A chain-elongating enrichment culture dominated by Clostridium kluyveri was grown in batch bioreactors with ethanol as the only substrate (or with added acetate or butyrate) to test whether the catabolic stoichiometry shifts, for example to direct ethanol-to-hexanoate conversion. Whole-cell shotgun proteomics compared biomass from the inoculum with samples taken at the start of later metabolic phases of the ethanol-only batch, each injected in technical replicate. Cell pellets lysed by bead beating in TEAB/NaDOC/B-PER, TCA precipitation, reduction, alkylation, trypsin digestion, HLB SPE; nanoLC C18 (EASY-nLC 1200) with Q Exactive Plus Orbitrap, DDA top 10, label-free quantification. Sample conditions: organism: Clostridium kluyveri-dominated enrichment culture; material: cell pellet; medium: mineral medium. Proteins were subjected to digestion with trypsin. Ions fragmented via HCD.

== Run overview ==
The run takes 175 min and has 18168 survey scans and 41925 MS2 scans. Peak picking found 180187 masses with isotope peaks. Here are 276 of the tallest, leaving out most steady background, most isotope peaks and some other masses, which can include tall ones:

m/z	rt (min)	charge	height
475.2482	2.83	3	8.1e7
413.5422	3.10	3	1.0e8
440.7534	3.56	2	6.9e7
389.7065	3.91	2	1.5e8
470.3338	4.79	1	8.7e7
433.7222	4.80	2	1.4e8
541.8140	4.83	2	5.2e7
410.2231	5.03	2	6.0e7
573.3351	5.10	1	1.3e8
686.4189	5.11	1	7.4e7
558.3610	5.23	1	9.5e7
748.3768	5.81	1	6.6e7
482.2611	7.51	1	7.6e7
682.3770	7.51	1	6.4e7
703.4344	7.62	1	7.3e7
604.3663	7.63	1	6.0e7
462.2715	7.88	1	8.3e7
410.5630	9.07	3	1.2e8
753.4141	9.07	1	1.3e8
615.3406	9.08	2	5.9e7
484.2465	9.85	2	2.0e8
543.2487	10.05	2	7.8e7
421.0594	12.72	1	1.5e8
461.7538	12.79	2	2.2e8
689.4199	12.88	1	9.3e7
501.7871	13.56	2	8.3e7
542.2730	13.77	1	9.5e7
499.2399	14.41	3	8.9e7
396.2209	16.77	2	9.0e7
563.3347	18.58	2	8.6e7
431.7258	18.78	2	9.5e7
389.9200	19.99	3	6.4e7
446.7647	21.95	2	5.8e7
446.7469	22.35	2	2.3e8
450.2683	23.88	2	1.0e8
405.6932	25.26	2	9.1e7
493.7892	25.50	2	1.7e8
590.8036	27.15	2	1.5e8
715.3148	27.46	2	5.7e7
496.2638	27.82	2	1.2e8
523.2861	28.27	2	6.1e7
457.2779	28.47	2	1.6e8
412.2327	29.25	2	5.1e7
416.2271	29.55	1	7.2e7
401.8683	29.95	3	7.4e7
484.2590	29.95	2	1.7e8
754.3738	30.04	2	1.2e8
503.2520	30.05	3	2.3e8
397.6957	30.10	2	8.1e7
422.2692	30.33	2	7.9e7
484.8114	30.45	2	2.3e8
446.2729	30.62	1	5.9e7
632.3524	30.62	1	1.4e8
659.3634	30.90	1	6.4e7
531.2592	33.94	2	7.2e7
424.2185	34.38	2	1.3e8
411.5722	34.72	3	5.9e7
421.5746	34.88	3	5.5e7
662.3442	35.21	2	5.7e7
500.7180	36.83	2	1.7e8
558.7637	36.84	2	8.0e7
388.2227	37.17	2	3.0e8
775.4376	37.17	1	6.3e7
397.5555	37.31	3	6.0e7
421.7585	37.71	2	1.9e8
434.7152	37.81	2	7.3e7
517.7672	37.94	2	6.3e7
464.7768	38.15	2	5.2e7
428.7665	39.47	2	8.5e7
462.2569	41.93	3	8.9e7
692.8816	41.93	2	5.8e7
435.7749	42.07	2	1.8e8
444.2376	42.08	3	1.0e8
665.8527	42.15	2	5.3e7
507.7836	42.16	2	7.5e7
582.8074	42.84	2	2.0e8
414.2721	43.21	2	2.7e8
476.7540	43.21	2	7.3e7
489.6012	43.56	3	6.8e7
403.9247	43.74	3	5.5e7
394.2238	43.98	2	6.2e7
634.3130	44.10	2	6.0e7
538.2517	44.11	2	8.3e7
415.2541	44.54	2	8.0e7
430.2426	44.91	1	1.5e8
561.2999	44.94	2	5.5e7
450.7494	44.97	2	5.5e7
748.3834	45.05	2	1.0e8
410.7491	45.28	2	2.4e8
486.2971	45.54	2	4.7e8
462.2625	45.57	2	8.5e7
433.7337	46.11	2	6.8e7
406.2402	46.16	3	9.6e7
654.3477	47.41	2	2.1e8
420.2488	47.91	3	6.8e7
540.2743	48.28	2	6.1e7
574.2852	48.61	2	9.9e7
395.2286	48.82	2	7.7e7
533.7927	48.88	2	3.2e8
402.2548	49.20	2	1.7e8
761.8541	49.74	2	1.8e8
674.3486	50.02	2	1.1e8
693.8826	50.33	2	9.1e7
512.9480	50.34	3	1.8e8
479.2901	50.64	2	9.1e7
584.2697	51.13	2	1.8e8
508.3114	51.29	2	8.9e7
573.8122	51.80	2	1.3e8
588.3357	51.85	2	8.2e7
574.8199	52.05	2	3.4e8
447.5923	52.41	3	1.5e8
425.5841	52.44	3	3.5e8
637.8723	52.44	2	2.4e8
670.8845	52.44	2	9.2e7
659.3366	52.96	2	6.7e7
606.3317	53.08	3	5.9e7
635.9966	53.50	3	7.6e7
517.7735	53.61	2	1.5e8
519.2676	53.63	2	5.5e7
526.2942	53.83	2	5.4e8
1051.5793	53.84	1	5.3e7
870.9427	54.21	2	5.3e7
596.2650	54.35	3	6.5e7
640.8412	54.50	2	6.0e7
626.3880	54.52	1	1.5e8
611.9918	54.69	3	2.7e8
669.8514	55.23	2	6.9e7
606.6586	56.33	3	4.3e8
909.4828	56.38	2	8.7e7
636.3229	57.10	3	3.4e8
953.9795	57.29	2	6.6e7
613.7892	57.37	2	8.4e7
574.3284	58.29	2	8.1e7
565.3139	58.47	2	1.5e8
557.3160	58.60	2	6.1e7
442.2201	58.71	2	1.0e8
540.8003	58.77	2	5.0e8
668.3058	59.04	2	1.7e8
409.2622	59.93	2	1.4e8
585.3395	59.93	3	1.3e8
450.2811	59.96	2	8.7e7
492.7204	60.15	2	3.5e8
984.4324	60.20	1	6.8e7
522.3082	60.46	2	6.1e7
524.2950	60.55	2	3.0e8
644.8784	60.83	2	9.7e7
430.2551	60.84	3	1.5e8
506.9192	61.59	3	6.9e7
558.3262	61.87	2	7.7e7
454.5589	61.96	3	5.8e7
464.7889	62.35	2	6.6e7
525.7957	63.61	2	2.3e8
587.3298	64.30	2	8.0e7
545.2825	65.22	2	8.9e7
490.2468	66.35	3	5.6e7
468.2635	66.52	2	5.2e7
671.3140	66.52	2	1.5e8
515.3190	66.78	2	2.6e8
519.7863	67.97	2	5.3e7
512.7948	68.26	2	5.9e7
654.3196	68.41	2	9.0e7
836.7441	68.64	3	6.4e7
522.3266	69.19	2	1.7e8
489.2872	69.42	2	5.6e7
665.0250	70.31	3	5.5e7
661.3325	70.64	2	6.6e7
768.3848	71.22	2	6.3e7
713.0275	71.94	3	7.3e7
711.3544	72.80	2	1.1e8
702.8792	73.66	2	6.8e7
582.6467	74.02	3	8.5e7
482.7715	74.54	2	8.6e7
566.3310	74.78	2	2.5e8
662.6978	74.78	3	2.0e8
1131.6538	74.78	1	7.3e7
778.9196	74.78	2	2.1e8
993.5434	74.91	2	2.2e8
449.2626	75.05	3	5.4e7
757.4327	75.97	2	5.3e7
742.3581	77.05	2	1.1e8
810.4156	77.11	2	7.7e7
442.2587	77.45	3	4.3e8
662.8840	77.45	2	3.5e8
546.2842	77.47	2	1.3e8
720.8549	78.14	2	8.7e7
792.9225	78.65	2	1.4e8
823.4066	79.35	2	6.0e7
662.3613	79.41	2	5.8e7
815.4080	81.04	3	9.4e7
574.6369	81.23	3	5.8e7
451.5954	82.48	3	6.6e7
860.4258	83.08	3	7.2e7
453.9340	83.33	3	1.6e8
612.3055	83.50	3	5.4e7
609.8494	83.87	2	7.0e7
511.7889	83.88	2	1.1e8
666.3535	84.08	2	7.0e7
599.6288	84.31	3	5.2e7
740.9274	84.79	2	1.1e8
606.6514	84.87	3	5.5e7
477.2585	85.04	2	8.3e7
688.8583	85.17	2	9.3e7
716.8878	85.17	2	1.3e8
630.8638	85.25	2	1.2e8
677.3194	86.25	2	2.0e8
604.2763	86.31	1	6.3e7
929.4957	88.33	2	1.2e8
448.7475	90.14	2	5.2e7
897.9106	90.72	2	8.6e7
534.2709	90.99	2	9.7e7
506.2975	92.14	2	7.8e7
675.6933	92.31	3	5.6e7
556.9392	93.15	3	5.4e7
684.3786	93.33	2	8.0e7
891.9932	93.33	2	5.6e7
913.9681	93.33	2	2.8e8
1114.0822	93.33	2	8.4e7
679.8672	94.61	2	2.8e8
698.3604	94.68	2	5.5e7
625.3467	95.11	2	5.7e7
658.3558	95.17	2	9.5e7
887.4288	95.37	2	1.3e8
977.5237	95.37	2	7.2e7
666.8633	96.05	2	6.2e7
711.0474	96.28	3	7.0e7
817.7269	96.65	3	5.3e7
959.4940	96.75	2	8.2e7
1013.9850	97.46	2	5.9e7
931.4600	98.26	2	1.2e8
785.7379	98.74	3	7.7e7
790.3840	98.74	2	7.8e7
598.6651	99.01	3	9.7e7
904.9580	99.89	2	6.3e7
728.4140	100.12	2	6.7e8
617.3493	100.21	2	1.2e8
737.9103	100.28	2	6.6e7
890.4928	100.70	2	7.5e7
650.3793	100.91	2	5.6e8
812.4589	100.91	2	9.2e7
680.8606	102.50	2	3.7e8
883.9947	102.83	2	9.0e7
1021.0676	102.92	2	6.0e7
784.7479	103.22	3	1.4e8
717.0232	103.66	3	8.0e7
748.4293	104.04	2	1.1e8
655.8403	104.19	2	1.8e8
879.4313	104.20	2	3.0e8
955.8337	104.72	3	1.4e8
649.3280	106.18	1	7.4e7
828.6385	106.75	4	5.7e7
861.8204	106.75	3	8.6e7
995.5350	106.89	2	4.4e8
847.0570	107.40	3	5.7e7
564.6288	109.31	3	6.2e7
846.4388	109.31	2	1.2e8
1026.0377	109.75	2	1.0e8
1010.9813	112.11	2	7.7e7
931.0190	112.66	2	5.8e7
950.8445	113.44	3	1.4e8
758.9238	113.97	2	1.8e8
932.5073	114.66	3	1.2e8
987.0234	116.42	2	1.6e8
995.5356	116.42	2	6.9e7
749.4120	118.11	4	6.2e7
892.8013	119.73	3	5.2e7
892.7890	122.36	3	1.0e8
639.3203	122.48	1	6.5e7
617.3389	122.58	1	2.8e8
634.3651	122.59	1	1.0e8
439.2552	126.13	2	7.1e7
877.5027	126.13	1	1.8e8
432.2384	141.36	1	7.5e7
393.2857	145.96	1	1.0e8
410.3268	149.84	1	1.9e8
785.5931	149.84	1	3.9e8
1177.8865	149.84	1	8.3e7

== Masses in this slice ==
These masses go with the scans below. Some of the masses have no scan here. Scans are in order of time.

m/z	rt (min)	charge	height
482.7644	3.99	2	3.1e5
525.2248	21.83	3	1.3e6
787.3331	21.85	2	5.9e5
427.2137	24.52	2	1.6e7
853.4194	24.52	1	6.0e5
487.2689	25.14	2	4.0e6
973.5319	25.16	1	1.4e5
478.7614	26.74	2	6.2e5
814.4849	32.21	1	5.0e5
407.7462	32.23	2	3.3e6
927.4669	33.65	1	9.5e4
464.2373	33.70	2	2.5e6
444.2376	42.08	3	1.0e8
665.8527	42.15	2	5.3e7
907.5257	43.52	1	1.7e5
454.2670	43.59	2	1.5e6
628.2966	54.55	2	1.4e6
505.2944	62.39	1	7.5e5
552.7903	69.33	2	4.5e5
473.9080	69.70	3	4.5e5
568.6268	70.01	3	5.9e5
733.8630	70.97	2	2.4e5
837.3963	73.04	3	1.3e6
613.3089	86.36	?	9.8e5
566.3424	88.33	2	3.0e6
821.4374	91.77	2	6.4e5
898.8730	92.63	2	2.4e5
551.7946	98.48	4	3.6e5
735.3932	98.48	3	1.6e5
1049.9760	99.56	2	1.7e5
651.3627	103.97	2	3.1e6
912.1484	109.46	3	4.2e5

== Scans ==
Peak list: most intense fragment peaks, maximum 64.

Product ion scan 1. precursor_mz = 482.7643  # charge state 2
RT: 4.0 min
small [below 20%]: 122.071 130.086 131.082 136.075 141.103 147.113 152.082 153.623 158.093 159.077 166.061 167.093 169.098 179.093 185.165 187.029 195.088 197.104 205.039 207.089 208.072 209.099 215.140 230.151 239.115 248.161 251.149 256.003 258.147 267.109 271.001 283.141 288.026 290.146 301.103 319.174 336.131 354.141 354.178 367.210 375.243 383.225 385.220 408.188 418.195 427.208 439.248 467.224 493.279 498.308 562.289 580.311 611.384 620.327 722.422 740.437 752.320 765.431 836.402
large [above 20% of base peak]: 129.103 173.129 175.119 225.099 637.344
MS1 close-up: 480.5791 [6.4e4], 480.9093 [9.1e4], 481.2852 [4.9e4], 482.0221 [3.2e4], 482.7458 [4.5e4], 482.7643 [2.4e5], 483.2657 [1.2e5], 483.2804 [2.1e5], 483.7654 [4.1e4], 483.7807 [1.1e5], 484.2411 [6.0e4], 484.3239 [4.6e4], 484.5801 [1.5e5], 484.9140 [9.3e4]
Putative IDs:
* SHELLHTK, probability 0.99
What each peak is: 129.10 y(1)-18 | 225.10 b(2) | 147.11 y(1) | 354.14 b(3) | 130.09 y(1)-17 | 467.22 b(4) | 385.22 y(3) | 740.44 y(6) | 248.16 y(2) | 367.21 y(3)-18 | 197.10 a(2) | 722.42 y(6)-18 | 580.31 b(5) | 230.15 y(2)-18 | 493.28 int. HELL | 439.25 y(7)^2 | 336.13 b(3)-18 | 498.31 y(4) | 207.09 b(2)-18 | 611.38 y(5)

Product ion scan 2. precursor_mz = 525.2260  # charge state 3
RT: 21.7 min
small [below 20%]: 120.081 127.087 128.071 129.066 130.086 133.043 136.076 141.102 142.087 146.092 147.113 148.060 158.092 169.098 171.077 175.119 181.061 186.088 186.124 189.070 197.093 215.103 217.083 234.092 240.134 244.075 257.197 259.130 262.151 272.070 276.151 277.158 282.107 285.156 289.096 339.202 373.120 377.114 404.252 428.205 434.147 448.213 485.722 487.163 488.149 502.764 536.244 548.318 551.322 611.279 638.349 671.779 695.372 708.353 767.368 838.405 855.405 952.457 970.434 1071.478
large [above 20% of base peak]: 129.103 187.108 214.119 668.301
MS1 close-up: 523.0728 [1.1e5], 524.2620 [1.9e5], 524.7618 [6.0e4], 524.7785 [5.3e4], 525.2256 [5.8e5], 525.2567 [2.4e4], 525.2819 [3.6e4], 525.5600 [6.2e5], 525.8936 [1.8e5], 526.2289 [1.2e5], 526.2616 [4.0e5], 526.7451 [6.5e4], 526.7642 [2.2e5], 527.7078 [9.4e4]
Putative IDs:
* DVQC[Carbamidomethyl]TDC[Carbamidomethyl]GSFKKE, probability 0.99
What each peak is: 187.11 a(2) | 276.15 y(2) | 215.10 b(2) | 133.04 imm. C(cam) | 120.08 imm. F | 404.25 y(3) | 855.41 y(7) | 148.06 y(1) | 428.21 y(7)^2 | 671.78 y(11)-17^2 | 1071.48 y(9) | 695.37 y(6) | 197.09 b(2)-18 | 259.13 y(2)-17 | 551.32 y(4) | 970.43 y(8) | 536.24 y(9)^2 | 377.11 int. C[Carbamidomethyl]TD | 638.35 y(5) | 485.72 y(8)^2

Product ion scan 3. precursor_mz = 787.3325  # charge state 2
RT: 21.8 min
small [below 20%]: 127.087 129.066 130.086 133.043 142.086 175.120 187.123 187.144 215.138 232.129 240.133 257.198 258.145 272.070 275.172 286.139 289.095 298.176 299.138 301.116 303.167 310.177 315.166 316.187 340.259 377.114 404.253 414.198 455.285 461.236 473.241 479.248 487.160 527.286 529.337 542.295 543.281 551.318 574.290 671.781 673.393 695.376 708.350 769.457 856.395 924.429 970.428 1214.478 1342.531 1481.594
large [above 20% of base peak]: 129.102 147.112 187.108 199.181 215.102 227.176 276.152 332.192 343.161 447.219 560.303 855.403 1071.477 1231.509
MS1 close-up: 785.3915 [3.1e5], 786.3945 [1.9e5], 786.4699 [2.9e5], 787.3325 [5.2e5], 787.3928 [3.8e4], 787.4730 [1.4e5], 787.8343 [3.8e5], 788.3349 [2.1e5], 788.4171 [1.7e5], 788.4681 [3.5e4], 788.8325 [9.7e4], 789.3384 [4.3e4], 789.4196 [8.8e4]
The same neutral mass as scan 2, in a different charge state and at about the same time. Recurring here: scan 2's b(2), y(2), y(3), y(4), y(6), y(7), y(8) and y(9).
Putative IDs:
* DVQC[Carbamidomethyl]TDC[Carbamidomethyl]GSFKKE, probability 0.99
What each peak is: 187.11 a(2) | 1231.51 y(10) | 215.10 b(2) | 276.15 y(2) | 855.40 y(7) | 343.16 b(3) | 1071.48 y(9) | 404.25 y(3) | 970.43 y(8) | 258.15 y(2)-18 | 695.38 y(6) | 315.17 a(3) | 377.11 int. C[Carbamidomethyl]TD | 1342.53 y(11)-17 | 551.32 y(4) | 1214.48 y(10)-17 | 133.04 imm. C(cam)

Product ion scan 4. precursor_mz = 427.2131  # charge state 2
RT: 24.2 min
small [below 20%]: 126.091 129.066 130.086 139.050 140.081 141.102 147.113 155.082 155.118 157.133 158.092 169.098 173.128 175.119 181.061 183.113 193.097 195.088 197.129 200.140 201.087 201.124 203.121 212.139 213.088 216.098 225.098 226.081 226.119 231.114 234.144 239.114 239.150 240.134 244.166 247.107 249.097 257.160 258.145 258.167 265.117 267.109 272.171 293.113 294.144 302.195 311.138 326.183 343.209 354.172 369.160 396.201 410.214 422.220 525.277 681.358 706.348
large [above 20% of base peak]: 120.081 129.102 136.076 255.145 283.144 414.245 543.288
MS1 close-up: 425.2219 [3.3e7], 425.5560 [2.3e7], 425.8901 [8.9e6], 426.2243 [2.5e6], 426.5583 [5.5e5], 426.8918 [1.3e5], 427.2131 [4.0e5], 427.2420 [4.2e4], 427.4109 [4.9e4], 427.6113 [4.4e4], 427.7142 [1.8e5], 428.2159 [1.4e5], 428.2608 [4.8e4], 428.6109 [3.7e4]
Putative IDs:
* FYEAAPR, probability 0.99
What each peak is: 136.08 imm. Y | 120.08 imm. F | 543.29 y(5) | 283.14 a(2) | 414.25 y(4) | 255.15 y(2)-17 | 706.35 y(6) | 175.12 y(1) | 272.17 y(2) | 525.28 y(5)-18 | 265.12 int. YE-28 | 293.11 int. YE | 343.21 y(3) | 158.09 y(1)-17 | 326.18 y(3)-17 | 311.14 b(2) | 240.13 int. AAP | 141.10 int. AP-28 | 169.10 int. AP | 201.09 int. EA

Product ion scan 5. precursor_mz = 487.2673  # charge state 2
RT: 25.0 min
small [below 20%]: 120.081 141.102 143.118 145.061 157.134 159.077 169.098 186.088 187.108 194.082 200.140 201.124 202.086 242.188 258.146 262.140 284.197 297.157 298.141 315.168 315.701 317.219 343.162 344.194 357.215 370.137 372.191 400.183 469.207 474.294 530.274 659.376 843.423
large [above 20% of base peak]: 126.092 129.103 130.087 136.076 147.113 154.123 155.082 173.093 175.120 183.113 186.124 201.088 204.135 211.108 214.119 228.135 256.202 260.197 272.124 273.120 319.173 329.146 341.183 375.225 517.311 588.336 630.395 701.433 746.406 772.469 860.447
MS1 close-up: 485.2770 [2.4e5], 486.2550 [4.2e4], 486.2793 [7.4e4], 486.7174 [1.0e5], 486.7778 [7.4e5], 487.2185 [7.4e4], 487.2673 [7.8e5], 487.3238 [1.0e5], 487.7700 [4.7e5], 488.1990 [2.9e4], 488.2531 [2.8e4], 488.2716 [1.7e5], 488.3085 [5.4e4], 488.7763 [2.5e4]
Putative IDs:
* LNSANVDIK, probability 0.99
What each peak is: 129.10 y(1)-18 | 260.20 y(2) | 147.11 y(1) | 746.41 y(7) | 130.09 y(1)-17 | 211.11 b(2)-17 | 228.14 b(2) | 375.23 y(3) | 588.34 y(5) | 329.15 int. NVD | 860.45 y(8) | 273.12 int. NSA | 200.14 a(2) | 659.38 y(6) | 843.42 y(8)-17 | 474.29 y(4) | 315.17 b(3) | 372.19 int. SANV | 400.18 int. ANVD | 357.22 y(3)-18 | 297.16 b(3)-18 | 242.19 y(2)-18 | 298.14 b(3)-17

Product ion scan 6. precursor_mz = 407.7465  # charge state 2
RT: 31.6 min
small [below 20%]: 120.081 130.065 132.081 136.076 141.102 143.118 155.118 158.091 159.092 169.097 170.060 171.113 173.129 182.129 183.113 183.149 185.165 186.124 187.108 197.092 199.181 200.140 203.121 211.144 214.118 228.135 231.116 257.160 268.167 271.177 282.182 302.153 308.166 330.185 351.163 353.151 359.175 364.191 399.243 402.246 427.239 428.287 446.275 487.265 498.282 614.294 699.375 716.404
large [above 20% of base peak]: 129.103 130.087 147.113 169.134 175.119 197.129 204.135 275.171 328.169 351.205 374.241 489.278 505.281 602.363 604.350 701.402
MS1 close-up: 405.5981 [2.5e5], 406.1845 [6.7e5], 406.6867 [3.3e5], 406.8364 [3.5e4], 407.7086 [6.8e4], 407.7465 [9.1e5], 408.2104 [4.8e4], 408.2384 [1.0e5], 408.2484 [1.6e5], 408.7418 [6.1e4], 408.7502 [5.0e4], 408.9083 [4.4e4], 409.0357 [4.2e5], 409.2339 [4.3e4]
Putative IDs:
* IPVMVAGK, probability 0.99
What each peak is: 505.28 y(5) | 275.17 y(3) | 604.35 y(6) | 129.10 y(1)-18 | 351.21 y(7)^2 | 204.14 y(2) | 328.17 int. PVM | 701.40 y(7) | 374.24 y(4) | 130.09 y(1)-17 | 147.11 y(1) | 183.15 a(2) | 186.12 y(2)-18 | 427.24 int. PVMV | 211.14 b(2) | 330.19 int. VMV | 228.14 int. VAG | 302.15 int. MVA | 257.16 y(3)-18 | 359.18 int. MVAG | 187.11 y(2)-17

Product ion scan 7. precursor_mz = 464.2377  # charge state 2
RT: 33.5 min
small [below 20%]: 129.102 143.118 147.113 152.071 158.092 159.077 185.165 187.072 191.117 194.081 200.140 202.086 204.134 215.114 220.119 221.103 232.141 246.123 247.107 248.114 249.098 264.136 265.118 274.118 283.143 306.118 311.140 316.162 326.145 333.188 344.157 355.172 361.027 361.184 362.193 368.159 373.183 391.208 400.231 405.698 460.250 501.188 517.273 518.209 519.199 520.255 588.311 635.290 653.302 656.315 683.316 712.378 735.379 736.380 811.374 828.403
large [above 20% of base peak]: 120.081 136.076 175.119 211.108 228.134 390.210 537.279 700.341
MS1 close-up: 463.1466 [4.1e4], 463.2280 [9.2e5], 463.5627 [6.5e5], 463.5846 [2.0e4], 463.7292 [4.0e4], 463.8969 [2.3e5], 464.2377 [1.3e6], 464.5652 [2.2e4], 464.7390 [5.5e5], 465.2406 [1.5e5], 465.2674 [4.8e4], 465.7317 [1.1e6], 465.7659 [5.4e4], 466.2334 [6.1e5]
Putative IDs:
* VQYFGTGR, probability 0.99
What each peak is: 700.34 y(6) | 120.08 imm. F | 537.28 y(5) | 228.13 b(2) | 390.21 y(4) | 136.08 imm. Y | 175.12 y(1) | 211.11 b(2)-17 | 811.37 y(7)-17 | 158.09 y(1)-17 | 283.14 int. YF-28 | 405.70 y(7)-18^2 | 215.11 y(2)-17 | 683.32 y(6)-17 | 232.14 y(2) | 828.40 y(7) | 159.08 int. GT | 311.14 int. YF | 520.26 b(4)-18 | 200.14 a(2) | 333.19 y(3) | 316.16 y(3)-17 | 368.16 int. YFG

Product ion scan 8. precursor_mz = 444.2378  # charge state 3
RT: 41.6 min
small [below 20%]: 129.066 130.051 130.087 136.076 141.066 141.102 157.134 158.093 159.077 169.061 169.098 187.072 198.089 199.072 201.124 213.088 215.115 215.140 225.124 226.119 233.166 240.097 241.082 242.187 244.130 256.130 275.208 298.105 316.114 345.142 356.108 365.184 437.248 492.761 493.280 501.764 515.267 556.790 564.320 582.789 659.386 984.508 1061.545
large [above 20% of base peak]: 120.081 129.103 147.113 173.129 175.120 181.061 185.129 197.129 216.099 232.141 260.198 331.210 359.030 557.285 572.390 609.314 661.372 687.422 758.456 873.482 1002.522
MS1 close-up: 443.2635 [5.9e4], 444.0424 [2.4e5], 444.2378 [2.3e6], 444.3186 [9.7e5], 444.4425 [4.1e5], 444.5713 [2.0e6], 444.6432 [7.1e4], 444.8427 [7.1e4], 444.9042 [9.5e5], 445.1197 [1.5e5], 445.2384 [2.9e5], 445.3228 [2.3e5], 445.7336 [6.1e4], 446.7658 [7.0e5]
Putative IDs:
* ISQEDADKIVGR, probability 0.99
What each peak is: 572.39 y(5) | 1002.52 y(9) | 331.21 y(3) | 873.48 y(8) | 232.14 y(2) | 758.46 y(7) | 173.13 a(2) | 175.12 y(1) | 687.42 y(6) | 557.29 y(10)-17^2 | 609.31 y(11)^2 | 201.12 b(2) | 556.79 y(10)-18^2 | 501.76 y(9)^2 | 298.11 int. EDA-18 | 158.09 y(1)-17 | 437.25 y(8)^2 | 984.51 y(9)-18 | 215.12 y(2)-17 | 492.76 y(9)-18^2 | 316.11 int. EDA | 345.14 int. SQE

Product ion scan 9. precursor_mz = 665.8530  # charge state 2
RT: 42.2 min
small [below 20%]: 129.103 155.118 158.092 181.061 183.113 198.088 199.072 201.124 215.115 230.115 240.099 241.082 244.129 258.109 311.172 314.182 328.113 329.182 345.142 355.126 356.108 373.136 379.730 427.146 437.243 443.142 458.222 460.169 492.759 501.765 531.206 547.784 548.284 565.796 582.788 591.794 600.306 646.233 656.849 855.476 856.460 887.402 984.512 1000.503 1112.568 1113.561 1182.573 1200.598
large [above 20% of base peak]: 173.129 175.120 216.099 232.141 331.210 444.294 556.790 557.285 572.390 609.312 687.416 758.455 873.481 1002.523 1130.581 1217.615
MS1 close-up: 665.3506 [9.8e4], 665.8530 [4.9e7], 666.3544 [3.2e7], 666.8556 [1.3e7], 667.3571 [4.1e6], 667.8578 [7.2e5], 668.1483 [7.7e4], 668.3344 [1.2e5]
The same neutral mass as scan 8, in a different charge state. Recurring here: that scan's y(5), y(6), y(7), y(8), y(8)^2, y(9), y(9)^2 and y(11)^2.
Putative IDs:
* ISQEDADKIVGR, probability 0.99
What each peak is: 1002.52 y(9) | 572.39 y(5) | 873.48 y(8) | 609.31 y(11)^2 | 331.21 y(3) | 758.46 y(7) | 444.29 y(4) | 232.14 y(2) | 557.29 y(10)-17^2 | 216.10 int. SQ | 687.42 y(6) | 1217.62 y(11) | 173.13 a(2) | 556.79 y(10)-18^2 | 1130.58 y(10) | 175.12 y(1) | 311.17 b(3)-18 | 984.51 y(9)-18 | 201.12 b(2) | 1113.56 y(10)-17 | 345.14 int. SQE | 565.80 y(10)^2 | 258.11 int. QE | 600.31 y(11)-18^2 | 460.17 int. SQED | 501.77 y(9)^2 | 230.12 int. QE-28 | 437.24 y(8)^2 | 373.14 int. QED | 198.09 int. SQ-18 | 458.22 b(4) | 183.11 b(2)-18 | 240.10 int. QE-18 | 215.12 y(2)-17 | 355.13 int. QED-18 | 492.76 y(9)-18^2 | 379.73 y(7)^2 | 1200.60 y(11)-17 | 244.13 int. DK | 1112.57 y(10)-18 | 329.18 b(3) | 158.09 y(1)-17 | 856.46 y(8)-17 | 656.85 prec-18^2 | 314.18 y(3)-17 | 855.48 y(8)-18 | 1000.50 b(9)

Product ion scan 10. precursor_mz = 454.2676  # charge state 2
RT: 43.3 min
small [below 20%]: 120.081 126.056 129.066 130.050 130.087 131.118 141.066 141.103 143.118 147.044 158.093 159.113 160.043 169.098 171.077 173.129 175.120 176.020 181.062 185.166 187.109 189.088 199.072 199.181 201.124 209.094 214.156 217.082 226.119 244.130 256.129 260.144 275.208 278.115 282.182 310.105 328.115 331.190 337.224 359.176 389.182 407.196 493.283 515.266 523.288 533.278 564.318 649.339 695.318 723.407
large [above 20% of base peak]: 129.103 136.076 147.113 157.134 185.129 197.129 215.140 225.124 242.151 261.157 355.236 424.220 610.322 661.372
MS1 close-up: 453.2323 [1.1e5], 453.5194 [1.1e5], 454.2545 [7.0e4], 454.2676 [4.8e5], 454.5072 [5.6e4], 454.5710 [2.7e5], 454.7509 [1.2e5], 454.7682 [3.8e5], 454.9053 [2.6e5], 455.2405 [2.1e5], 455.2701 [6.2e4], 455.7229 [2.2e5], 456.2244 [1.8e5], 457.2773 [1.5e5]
Putative IDs:
* ALISVYNK, probability 0.95
What each peak is: 157.13 a(2) | 129.10 y(1)-18 | 610.32 y(5) | 136.08 imm. Y | 261.16 y(2) | 424.22 y(3) | 147.11 y(1) | 185.13 b(2) | 723.41 y(6) | 130.09 y(1)-17 | 244.13 y(2)-17 | 523.29 y(4) | 407.20 y(3)-17

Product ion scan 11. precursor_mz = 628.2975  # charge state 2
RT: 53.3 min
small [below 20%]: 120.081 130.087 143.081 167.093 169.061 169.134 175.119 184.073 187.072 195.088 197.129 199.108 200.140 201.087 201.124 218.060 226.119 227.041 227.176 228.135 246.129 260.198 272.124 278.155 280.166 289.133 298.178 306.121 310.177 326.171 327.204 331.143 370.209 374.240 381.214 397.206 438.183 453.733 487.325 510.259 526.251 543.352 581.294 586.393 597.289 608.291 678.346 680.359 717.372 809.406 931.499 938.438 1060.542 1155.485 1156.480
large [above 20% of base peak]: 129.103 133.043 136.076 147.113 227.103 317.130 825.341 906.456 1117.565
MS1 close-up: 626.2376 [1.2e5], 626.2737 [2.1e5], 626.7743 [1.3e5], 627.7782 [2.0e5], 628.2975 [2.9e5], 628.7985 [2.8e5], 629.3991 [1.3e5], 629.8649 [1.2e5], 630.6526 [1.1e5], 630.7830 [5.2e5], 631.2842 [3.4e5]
Putative IDs:
* EGYPEVAEAYK, probability 0.99
What each peak is: 136.08 imm. Y | 129.10 y(1)-18 | 906.46 y(8) | 147.11 y(1) | 453.73 y(8)^2 | 680.36 y(6) | 130.09 y(1)-17 | 326.17 int. PEV | 187.07 b(2) | 809.41 y(7) | 581.29 y(5) | 381.21 y(3) | 169.06 b(2)-18 | 310.18 y(2) | 597.29 int. PEVAEA | 526.25 int. PEVAE | 272.12 int. AEA | 397.21 int. PEVA | 510.26 y(4)
Likely also present: VGC[Carbamidomethyl]IGC[Carbamidomethyl]GLC[Carbamidomethyl]MK, charge 2, m/z 627.78; its peaks: 278.16 y(2) | 317.13 b(3) | 438.18 y(3) | 608.29 y(5) | 825.34 y(7) | 1155.49 y(10)

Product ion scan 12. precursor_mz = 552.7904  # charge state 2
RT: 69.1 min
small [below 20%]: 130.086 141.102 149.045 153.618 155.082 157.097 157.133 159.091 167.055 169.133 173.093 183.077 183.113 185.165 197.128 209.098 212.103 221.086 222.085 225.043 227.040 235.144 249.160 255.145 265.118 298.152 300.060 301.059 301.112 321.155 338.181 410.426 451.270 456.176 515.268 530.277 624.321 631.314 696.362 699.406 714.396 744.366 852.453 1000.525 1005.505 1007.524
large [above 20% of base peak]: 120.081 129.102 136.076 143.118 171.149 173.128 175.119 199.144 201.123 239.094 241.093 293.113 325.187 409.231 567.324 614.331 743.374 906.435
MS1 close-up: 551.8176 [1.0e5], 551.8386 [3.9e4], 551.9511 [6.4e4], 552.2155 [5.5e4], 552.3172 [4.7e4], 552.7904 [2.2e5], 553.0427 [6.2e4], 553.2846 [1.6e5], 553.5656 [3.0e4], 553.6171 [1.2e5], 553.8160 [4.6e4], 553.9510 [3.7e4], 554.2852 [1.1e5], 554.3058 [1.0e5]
Putative IDs:
* VVYEYLYR, probability 0.99
What each peak is: 136.08 imm. Y | 906.44 y(6) | 171.15 a(2) | 614.33 y(4) | 175.12 y(1) | 199.14 b(2) | 743.37 y(5) | 451.27 y(3) | 338.18 y(2) | 456.18 int. YEY | 1005.51 y(7) | 321.16 y(2)-17

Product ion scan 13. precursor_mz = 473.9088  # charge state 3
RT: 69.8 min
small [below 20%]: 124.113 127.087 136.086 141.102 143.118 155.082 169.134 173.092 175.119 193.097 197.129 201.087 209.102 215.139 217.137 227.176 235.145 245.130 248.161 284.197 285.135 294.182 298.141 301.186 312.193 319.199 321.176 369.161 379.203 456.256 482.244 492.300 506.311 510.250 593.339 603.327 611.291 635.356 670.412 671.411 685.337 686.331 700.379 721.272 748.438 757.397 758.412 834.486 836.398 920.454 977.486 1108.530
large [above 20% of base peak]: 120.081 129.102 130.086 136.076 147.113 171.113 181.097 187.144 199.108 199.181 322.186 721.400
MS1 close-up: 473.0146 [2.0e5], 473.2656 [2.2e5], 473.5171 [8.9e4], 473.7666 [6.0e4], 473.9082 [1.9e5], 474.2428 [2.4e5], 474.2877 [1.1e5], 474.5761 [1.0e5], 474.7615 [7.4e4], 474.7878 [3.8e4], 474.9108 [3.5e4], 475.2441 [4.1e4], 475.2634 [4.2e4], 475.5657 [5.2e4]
Putative IDs:
* PTIMGYGPFHATK, probability 0.99
What each peak is: 136.08 imm. Y | 129.10 y(1)-18 | 187.14 int. TI-28 | 120.08 imm. F | 171.11 a(2) | 181.10 b(2)-18 | 147.11 y(1) | 130.09 y(1)-17 | 199.11 b(2) | 215.14 int. TI | 757.40 y(7) | 217.14 int. IM-28 | 456.26 y(4) | 173.09 int. AT | 209.10 int. HA | 197.13 int. TI-18 | 977.49 y(9) | 482.24 b(5)-18 | 603.33 y(5) | 1108.53 y(10) | 248.16 y(2) | 155.08 int. GP | 294.18 b(3)-18 | 312.19 b(3) | 245.13 int. IM | 285.14 int. FH | 319.20 y(3) | 379.20 y(7)^2 | 284.20 a(3) | 301.19 y(3)-18 | 700.38 y(6) | 127.09 int. GP-28

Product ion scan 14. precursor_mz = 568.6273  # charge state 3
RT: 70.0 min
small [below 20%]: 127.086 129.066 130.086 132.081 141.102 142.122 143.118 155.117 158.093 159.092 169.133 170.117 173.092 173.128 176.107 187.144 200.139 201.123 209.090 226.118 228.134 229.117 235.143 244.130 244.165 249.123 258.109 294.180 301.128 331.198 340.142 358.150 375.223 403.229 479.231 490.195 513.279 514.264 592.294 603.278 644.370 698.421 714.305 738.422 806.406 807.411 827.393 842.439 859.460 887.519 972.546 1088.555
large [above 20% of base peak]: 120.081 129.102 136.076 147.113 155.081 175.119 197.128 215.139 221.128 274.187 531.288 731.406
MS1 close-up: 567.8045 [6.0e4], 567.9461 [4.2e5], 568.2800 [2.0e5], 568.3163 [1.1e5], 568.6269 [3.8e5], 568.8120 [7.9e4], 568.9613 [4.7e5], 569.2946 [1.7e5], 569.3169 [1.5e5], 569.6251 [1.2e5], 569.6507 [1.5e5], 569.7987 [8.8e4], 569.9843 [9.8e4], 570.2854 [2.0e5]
Putative IDs:
* EIMDKDLQSIQEVR, probability 0.99
What each peak is: 531.29 y(4) | 215.14 a(2) | 731.41 y(6) | 274.19 y(2) | 175.12 y(1) | 644.37 y(5) | 714.31 b(6)-18 | 403.23 y(3) | 358.15 b(6)-17^2 | 514.26 y(4)-17 | 859.46 y(7) | 972.55 y(8) | 158.09 y(1)-17 | 490.20 int. MDKD | 842.44 y(7)-17 | 827.39 b(7)-18 | 513.28 y(4)-18

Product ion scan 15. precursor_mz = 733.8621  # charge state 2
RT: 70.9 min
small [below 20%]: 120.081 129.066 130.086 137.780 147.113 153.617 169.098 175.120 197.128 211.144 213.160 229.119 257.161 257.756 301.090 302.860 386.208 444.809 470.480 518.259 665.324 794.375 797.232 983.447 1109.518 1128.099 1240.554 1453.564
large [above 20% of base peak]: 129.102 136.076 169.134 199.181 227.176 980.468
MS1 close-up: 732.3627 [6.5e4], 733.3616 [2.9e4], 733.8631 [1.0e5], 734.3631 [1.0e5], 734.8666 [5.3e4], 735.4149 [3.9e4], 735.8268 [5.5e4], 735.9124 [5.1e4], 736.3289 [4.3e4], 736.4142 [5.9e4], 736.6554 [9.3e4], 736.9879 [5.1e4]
Putative IDs:
* IIMESVEFNEQK, probability 0.99
What each peak is: 199.18 a(2) | 227.18 b(2) | 980.47 y(8) | 129.10 y(1)-18 | 120.08 imm. F | 147.11 y(1) | 794.38 y(6) | 1109.52 y(9) | 665.32 y(5) | 1240.55 y(10) | 130.09 y(1)-17 | 518.26 y(4) | 386.21 y(3)-18 | 229.12 int. VE | 257.16 y(2)-18

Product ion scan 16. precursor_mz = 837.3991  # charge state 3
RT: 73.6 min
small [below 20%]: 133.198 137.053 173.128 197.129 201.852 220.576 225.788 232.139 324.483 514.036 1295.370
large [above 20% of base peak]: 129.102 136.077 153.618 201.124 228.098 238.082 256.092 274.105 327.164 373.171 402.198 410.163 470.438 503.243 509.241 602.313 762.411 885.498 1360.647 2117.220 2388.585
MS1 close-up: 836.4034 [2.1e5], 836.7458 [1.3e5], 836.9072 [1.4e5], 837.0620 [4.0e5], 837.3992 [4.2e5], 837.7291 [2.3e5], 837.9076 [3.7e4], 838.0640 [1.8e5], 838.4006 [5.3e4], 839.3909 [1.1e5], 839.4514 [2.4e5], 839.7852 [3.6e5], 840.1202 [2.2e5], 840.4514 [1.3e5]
Putative IDs: unidentified

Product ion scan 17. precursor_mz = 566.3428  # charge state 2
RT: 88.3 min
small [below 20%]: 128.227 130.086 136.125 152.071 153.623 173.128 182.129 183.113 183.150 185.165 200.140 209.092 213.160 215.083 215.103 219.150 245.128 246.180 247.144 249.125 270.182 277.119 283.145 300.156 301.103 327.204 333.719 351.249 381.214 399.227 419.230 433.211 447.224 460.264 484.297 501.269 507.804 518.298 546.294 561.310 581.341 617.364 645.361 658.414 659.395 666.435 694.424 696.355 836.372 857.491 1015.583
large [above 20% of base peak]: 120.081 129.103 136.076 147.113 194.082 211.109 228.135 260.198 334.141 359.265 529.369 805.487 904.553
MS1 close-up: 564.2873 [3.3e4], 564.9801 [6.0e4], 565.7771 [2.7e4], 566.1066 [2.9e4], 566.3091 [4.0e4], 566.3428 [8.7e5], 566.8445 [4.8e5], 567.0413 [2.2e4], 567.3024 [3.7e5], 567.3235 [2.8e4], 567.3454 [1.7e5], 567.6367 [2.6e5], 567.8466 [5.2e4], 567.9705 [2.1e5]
Putative IDs:
* VQVFEGIVLK, probability 0.99
What each peak is: 228.14 b(2) | 120.08 imm. F | 904.55 y(8) | 211.11 b(2)-17 | 805.49 y(7) | 334.14 int. FEG | 359.27 y(3) | 129.10 y(1)-18 | 147.11 y(1) | 529.37 y(5) | 260.20 y(2) | 130.09 y(1)-17 | 200.14 a(2) | 658.41 y(6) | 433.21 int. VFEG | 447.22 int. FEGI | 247.14 int. VF | 507.80 y(9)-18^2 | 270.18 int. GIV | 277.12 int. FE | 1015.58 y(9)-17 | 399.23 int. EGIV | 300.16 int. EGI | 219.15 int. VF-28 | 249.13 int. FE-28 | 185.17 int. IV-28 | 327.20 b(3) | 213.16 int. IV

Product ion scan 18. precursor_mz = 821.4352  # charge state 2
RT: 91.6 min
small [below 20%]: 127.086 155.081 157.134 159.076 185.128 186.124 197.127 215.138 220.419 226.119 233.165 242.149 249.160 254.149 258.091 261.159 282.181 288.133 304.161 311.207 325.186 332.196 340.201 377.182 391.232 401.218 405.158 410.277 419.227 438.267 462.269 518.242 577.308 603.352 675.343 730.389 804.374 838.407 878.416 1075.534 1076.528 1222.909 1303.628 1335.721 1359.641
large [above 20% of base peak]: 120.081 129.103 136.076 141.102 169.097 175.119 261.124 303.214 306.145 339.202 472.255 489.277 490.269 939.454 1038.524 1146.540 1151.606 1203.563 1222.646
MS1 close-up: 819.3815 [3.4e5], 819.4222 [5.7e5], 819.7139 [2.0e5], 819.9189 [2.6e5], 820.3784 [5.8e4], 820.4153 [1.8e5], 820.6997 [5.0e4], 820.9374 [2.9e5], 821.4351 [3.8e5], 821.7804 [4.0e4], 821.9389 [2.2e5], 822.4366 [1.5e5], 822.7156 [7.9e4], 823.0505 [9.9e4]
Putative IDs:
* SAFIALVTYADGEKR via the M+1 peak, probability 0.99
What each peak is: 120.08 imm. F | 939.45 y(8) | 306.15 b(3) | 1038.52 y(9) | 175.12 y(1) | 489.28 y(4) | 1222.65 y(11) | 490.27 b(5) | 1151.61 y(10) | 136.08 imm. Y | 472.26 b(5)-18 | 303.21 y(2) | 675.34 y(6) | 838.41 y(7) | 233.17 int. FI-28 | 419.23 b(4) | 159.08 b(2) | 332.20 int. AFI | 401.22 b(4)-18 | 261.16 int. FI | 185.13 int. IA | 462.27 a(5) | 603.35 b(6) | 391.23 a(4) | 1335.72 y(12) | 157.13 int. IA-28 | 288.13 b(3)-18

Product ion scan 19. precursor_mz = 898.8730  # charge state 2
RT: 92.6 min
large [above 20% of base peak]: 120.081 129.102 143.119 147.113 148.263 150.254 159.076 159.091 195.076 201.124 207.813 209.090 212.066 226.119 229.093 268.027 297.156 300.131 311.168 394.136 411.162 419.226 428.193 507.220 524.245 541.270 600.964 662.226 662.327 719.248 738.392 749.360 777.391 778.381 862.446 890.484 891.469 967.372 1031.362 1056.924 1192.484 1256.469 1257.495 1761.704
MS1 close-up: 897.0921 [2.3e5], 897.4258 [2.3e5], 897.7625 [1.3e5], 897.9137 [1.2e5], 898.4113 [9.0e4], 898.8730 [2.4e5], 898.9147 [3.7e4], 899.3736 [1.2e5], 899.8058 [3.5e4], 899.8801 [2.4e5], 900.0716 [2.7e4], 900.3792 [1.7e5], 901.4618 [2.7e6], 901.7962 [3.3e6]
Putative IDs:
* NNAAGLPGAPGMGGMDGM[Oxidation]Y, probability 0.35
* NNAAGLPGAPGM[Oxidation]GGMDGMY, probability 0.30
* NNAAGLPGAPGMGGM[Oxidation]DGMY, probability 0.25
The fragments leave the site open.
What each peak is (first sequence): 300.13 b(3) | 749.36 b(9)-17 | 1031.36 y(10) | 229.09 b(2) | 1256.47 y(13) | 411.16 b(5)-17 | 541.27 b(6) | 524.25 b(6)-17 | 212.07 b(2)-17 | 428.19 b(5) | 226.12 int. PGA

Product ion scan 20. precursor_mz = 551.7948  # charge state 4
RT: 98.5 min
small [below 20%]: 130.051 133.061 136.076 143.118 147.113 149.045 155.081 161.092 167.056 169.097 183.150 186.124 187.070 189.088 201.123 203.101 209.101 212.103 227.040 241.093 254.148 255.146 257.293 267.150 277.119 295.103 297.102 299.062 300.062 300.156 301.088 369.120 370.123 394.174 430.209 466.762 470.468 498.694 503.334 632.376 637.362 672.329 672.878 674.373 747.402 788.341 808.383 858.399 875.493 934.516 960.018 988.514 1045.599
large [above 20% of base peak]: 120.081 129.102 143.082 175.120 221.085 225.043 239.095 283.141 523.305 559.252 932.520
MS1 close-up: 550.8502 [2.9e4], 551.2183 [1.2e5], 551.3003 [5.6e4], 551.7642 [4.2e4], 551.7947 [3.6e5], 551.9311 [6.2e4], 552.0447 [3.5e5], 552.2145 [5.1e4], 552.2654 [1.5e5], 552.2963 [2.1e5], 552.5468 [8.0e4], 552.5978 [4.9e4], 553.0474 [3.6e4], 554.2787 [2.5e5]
Putative IDs:
* STPGGAFEIADIIGKDESLKR, probability 0.99
What each peak is: 120.08 imm. F | 932.52 y(8) | 559.25 int. PGGAFE | 175.12 y(1) | 283.14 int. PGGA | 523.31 y(9)^2 | 161.09 a(2) | 747.40 y(6) | 632.38 y(5) | 466.76 y(8)^2 | 212.10 int. PGG | 430.21 int. PGGAF | 1045.60 y(9) | 189.09 b(2) | 300.16 int. IAD | 672.88 y(12)^2 | 875.49 y(7) | 637.36 y(11)^2 | 503.33 y(4) | 960.02 y(18)^2

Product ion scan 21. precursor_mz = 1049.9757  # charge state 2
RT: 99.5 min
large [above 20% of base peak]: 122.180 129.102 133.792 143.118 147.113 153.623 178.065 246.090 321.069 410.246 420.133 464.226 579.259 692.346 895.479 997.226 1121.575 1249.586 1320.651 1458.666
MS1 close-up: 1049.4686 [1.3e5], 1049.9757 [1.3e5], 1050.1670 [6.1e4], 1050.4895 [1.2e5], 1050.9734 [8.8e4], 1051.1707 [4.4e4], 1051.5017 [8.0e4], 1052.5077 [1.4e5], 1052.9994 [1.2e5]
Putative IDs:
* GMGIC[Carbamidomethyl]C[Carbamidomethyl]VAGC[Carbamidomethyl]GGLIIDESTK via the M+1 peak, probability 0.90
What each peak is: 579.26 y(5) | 1320.65 y(13) | 1249.59 y(12) | 147.11 y(1) | 321.07 int. C[Carbamidomethyl]C[Carbamidomethyl] | 692.35 y(6) | 464.23 y(4) | 420.13 int. C[Carbamidomethyl]C[Carbamidomethyl]V | 129.10 y(1)-18 | 246.09 b(3)

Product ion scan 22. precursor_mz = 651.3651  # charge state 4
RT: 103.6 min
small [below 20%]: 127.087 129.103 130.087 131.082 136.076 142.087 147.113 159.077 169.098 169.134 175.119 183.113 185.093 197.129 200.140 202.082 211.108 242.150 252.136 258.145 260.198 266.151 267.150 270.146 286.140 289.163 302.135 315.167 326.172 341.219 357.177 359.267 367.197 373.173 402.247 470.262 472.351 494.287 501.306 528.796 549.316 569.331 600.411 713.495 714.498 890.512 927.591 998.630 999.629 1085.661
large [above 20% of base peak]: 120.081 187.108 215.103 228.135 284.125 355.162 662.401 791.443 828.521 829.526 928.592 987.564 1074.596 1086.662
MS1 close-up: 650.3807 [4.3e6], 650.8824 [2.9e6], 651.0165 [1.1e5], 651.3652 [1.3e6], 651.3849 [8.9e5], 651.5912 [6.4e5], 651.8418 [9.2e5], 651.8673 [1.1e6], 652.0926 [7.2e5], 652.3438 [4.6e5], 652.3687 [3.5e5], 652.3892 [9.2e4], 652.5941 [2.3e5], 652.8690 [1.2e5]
Putative IDs: no reliable match

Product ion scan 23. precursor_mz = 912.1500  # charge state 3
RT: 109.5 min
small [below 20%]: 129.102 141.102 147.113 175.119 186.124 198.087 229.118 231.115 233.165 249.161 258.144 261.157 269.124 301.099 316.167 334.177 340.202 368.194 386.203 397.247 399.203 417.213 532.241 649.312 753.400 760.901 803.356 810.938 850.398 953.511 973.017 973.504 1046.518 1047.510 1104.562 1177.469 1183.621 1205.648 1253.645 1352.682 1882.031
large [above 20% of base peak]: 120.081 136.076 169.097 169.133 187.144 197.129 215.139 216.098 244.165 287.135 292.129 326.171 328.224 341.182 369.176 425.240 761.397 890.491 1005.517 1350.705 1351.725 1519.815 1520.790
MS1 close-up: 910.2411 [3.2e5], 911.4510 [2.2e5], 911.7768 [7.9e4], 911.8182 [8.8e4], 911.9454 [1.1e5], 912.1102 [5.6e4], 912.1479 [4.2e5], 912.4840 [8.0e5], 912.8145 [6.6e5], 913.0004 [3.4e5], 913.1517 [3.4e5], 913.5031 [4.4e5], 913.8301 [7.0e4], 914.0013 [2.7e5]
Putative IDs:
* QSAVYAGLPVEVPAFTVN[Deamidated]KLC[Carbamidomethyl]GSGLR, probability 0.90
What each peak is: 326.17 int. PVE | 1520.79 y(14) | 136.08 imm. Y | 890.49 y(8) | 287.14 b(3) | 425.24 int. PVEV | 1005.52 y(9) | 216.10 b(2) | 120.08 imm. F | 369.18 b(4)-17 | 292.13 int. YAG | 761.40 y(14)^2 isotope | 269.12 b(3)-18 | 386.20 b(4) | 1205.65 y(11) | 973.02 y(18)^2 | 760.90 y(14)^2 | 334.18 int. AVY | 198.09 b(2)-18 | 368.19 b(4)-18 | 258.14 int. SAV | 1352.68 y(12) | 175.12 y(1) | 532.24 b(5)-17 | 316.17 int. PAF | 649.31 y(6) | 417.21 int. PAFT

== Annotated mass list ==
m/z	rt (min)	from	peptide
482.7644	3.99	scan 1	SHELLHTK
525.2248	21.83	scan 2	DVQC[Carbamidomethyl]TDC[Carbamidomethyl]GSFKKE
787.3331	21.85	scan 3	DVQC[Carbamidomethyl]TDC[Carbamidomethyl]GSFKKE
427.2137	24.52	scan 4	FYEAAPR
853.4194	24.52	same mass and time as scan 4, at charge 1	FYEAAPR
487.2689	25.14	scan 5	LNSANVDIK
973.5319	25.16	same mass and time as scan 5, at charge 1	LNSANVDIK
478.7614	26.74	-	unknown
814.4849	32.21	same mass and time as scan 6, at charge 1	IPVMVAGK
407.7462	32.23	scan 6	IPVMVAGK
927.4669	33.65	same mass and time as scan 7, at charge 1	VQYFGTGR
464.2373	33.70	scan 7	VQYFGTGR
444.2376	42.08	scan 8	ISQEDADKIVGR
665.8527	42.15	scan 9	ISQEDADKIVGR
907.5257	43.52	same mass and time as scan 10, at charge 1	ALISVYNK
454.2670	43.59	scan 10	ALISVYNK
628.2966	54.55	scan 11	EGYPEVAEAYK
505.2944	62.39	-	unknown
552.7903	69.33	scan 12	VVYEYLYR
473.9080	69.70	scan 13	PTIMGYGPFHATK
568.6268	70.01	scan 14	EIMDKDLQSIQEVR
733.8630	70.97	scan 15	IIMESVEFNEQK
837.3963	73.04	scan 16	unknown
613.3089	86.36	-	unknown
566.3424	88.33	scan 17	VQVFEGIVLK
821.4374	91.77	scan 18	SAFIALVTYADGEKR via the M+1 peak
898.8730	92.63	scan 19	NNAAGLPGAPGMGGMDGM[Oxidation]Y (site uncertain)
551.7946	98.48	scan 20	STPGGAFEIADIIGKDESLKR
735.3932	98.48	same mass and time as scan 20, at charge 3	STPGGAFEIADIIGKDESLKR
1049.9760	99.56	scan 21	GMGIC[Carbamidomethyl]C[Carbamidomethyl]VAGC[Carbamidomethyl]GGLIIDESTK via the M+1 peak
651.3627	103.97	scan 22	unknown
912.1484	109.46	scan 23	QSAVYAGLPVEVPAFTVN[Deamidated]KLC[Carbamidomethyl]GSGLR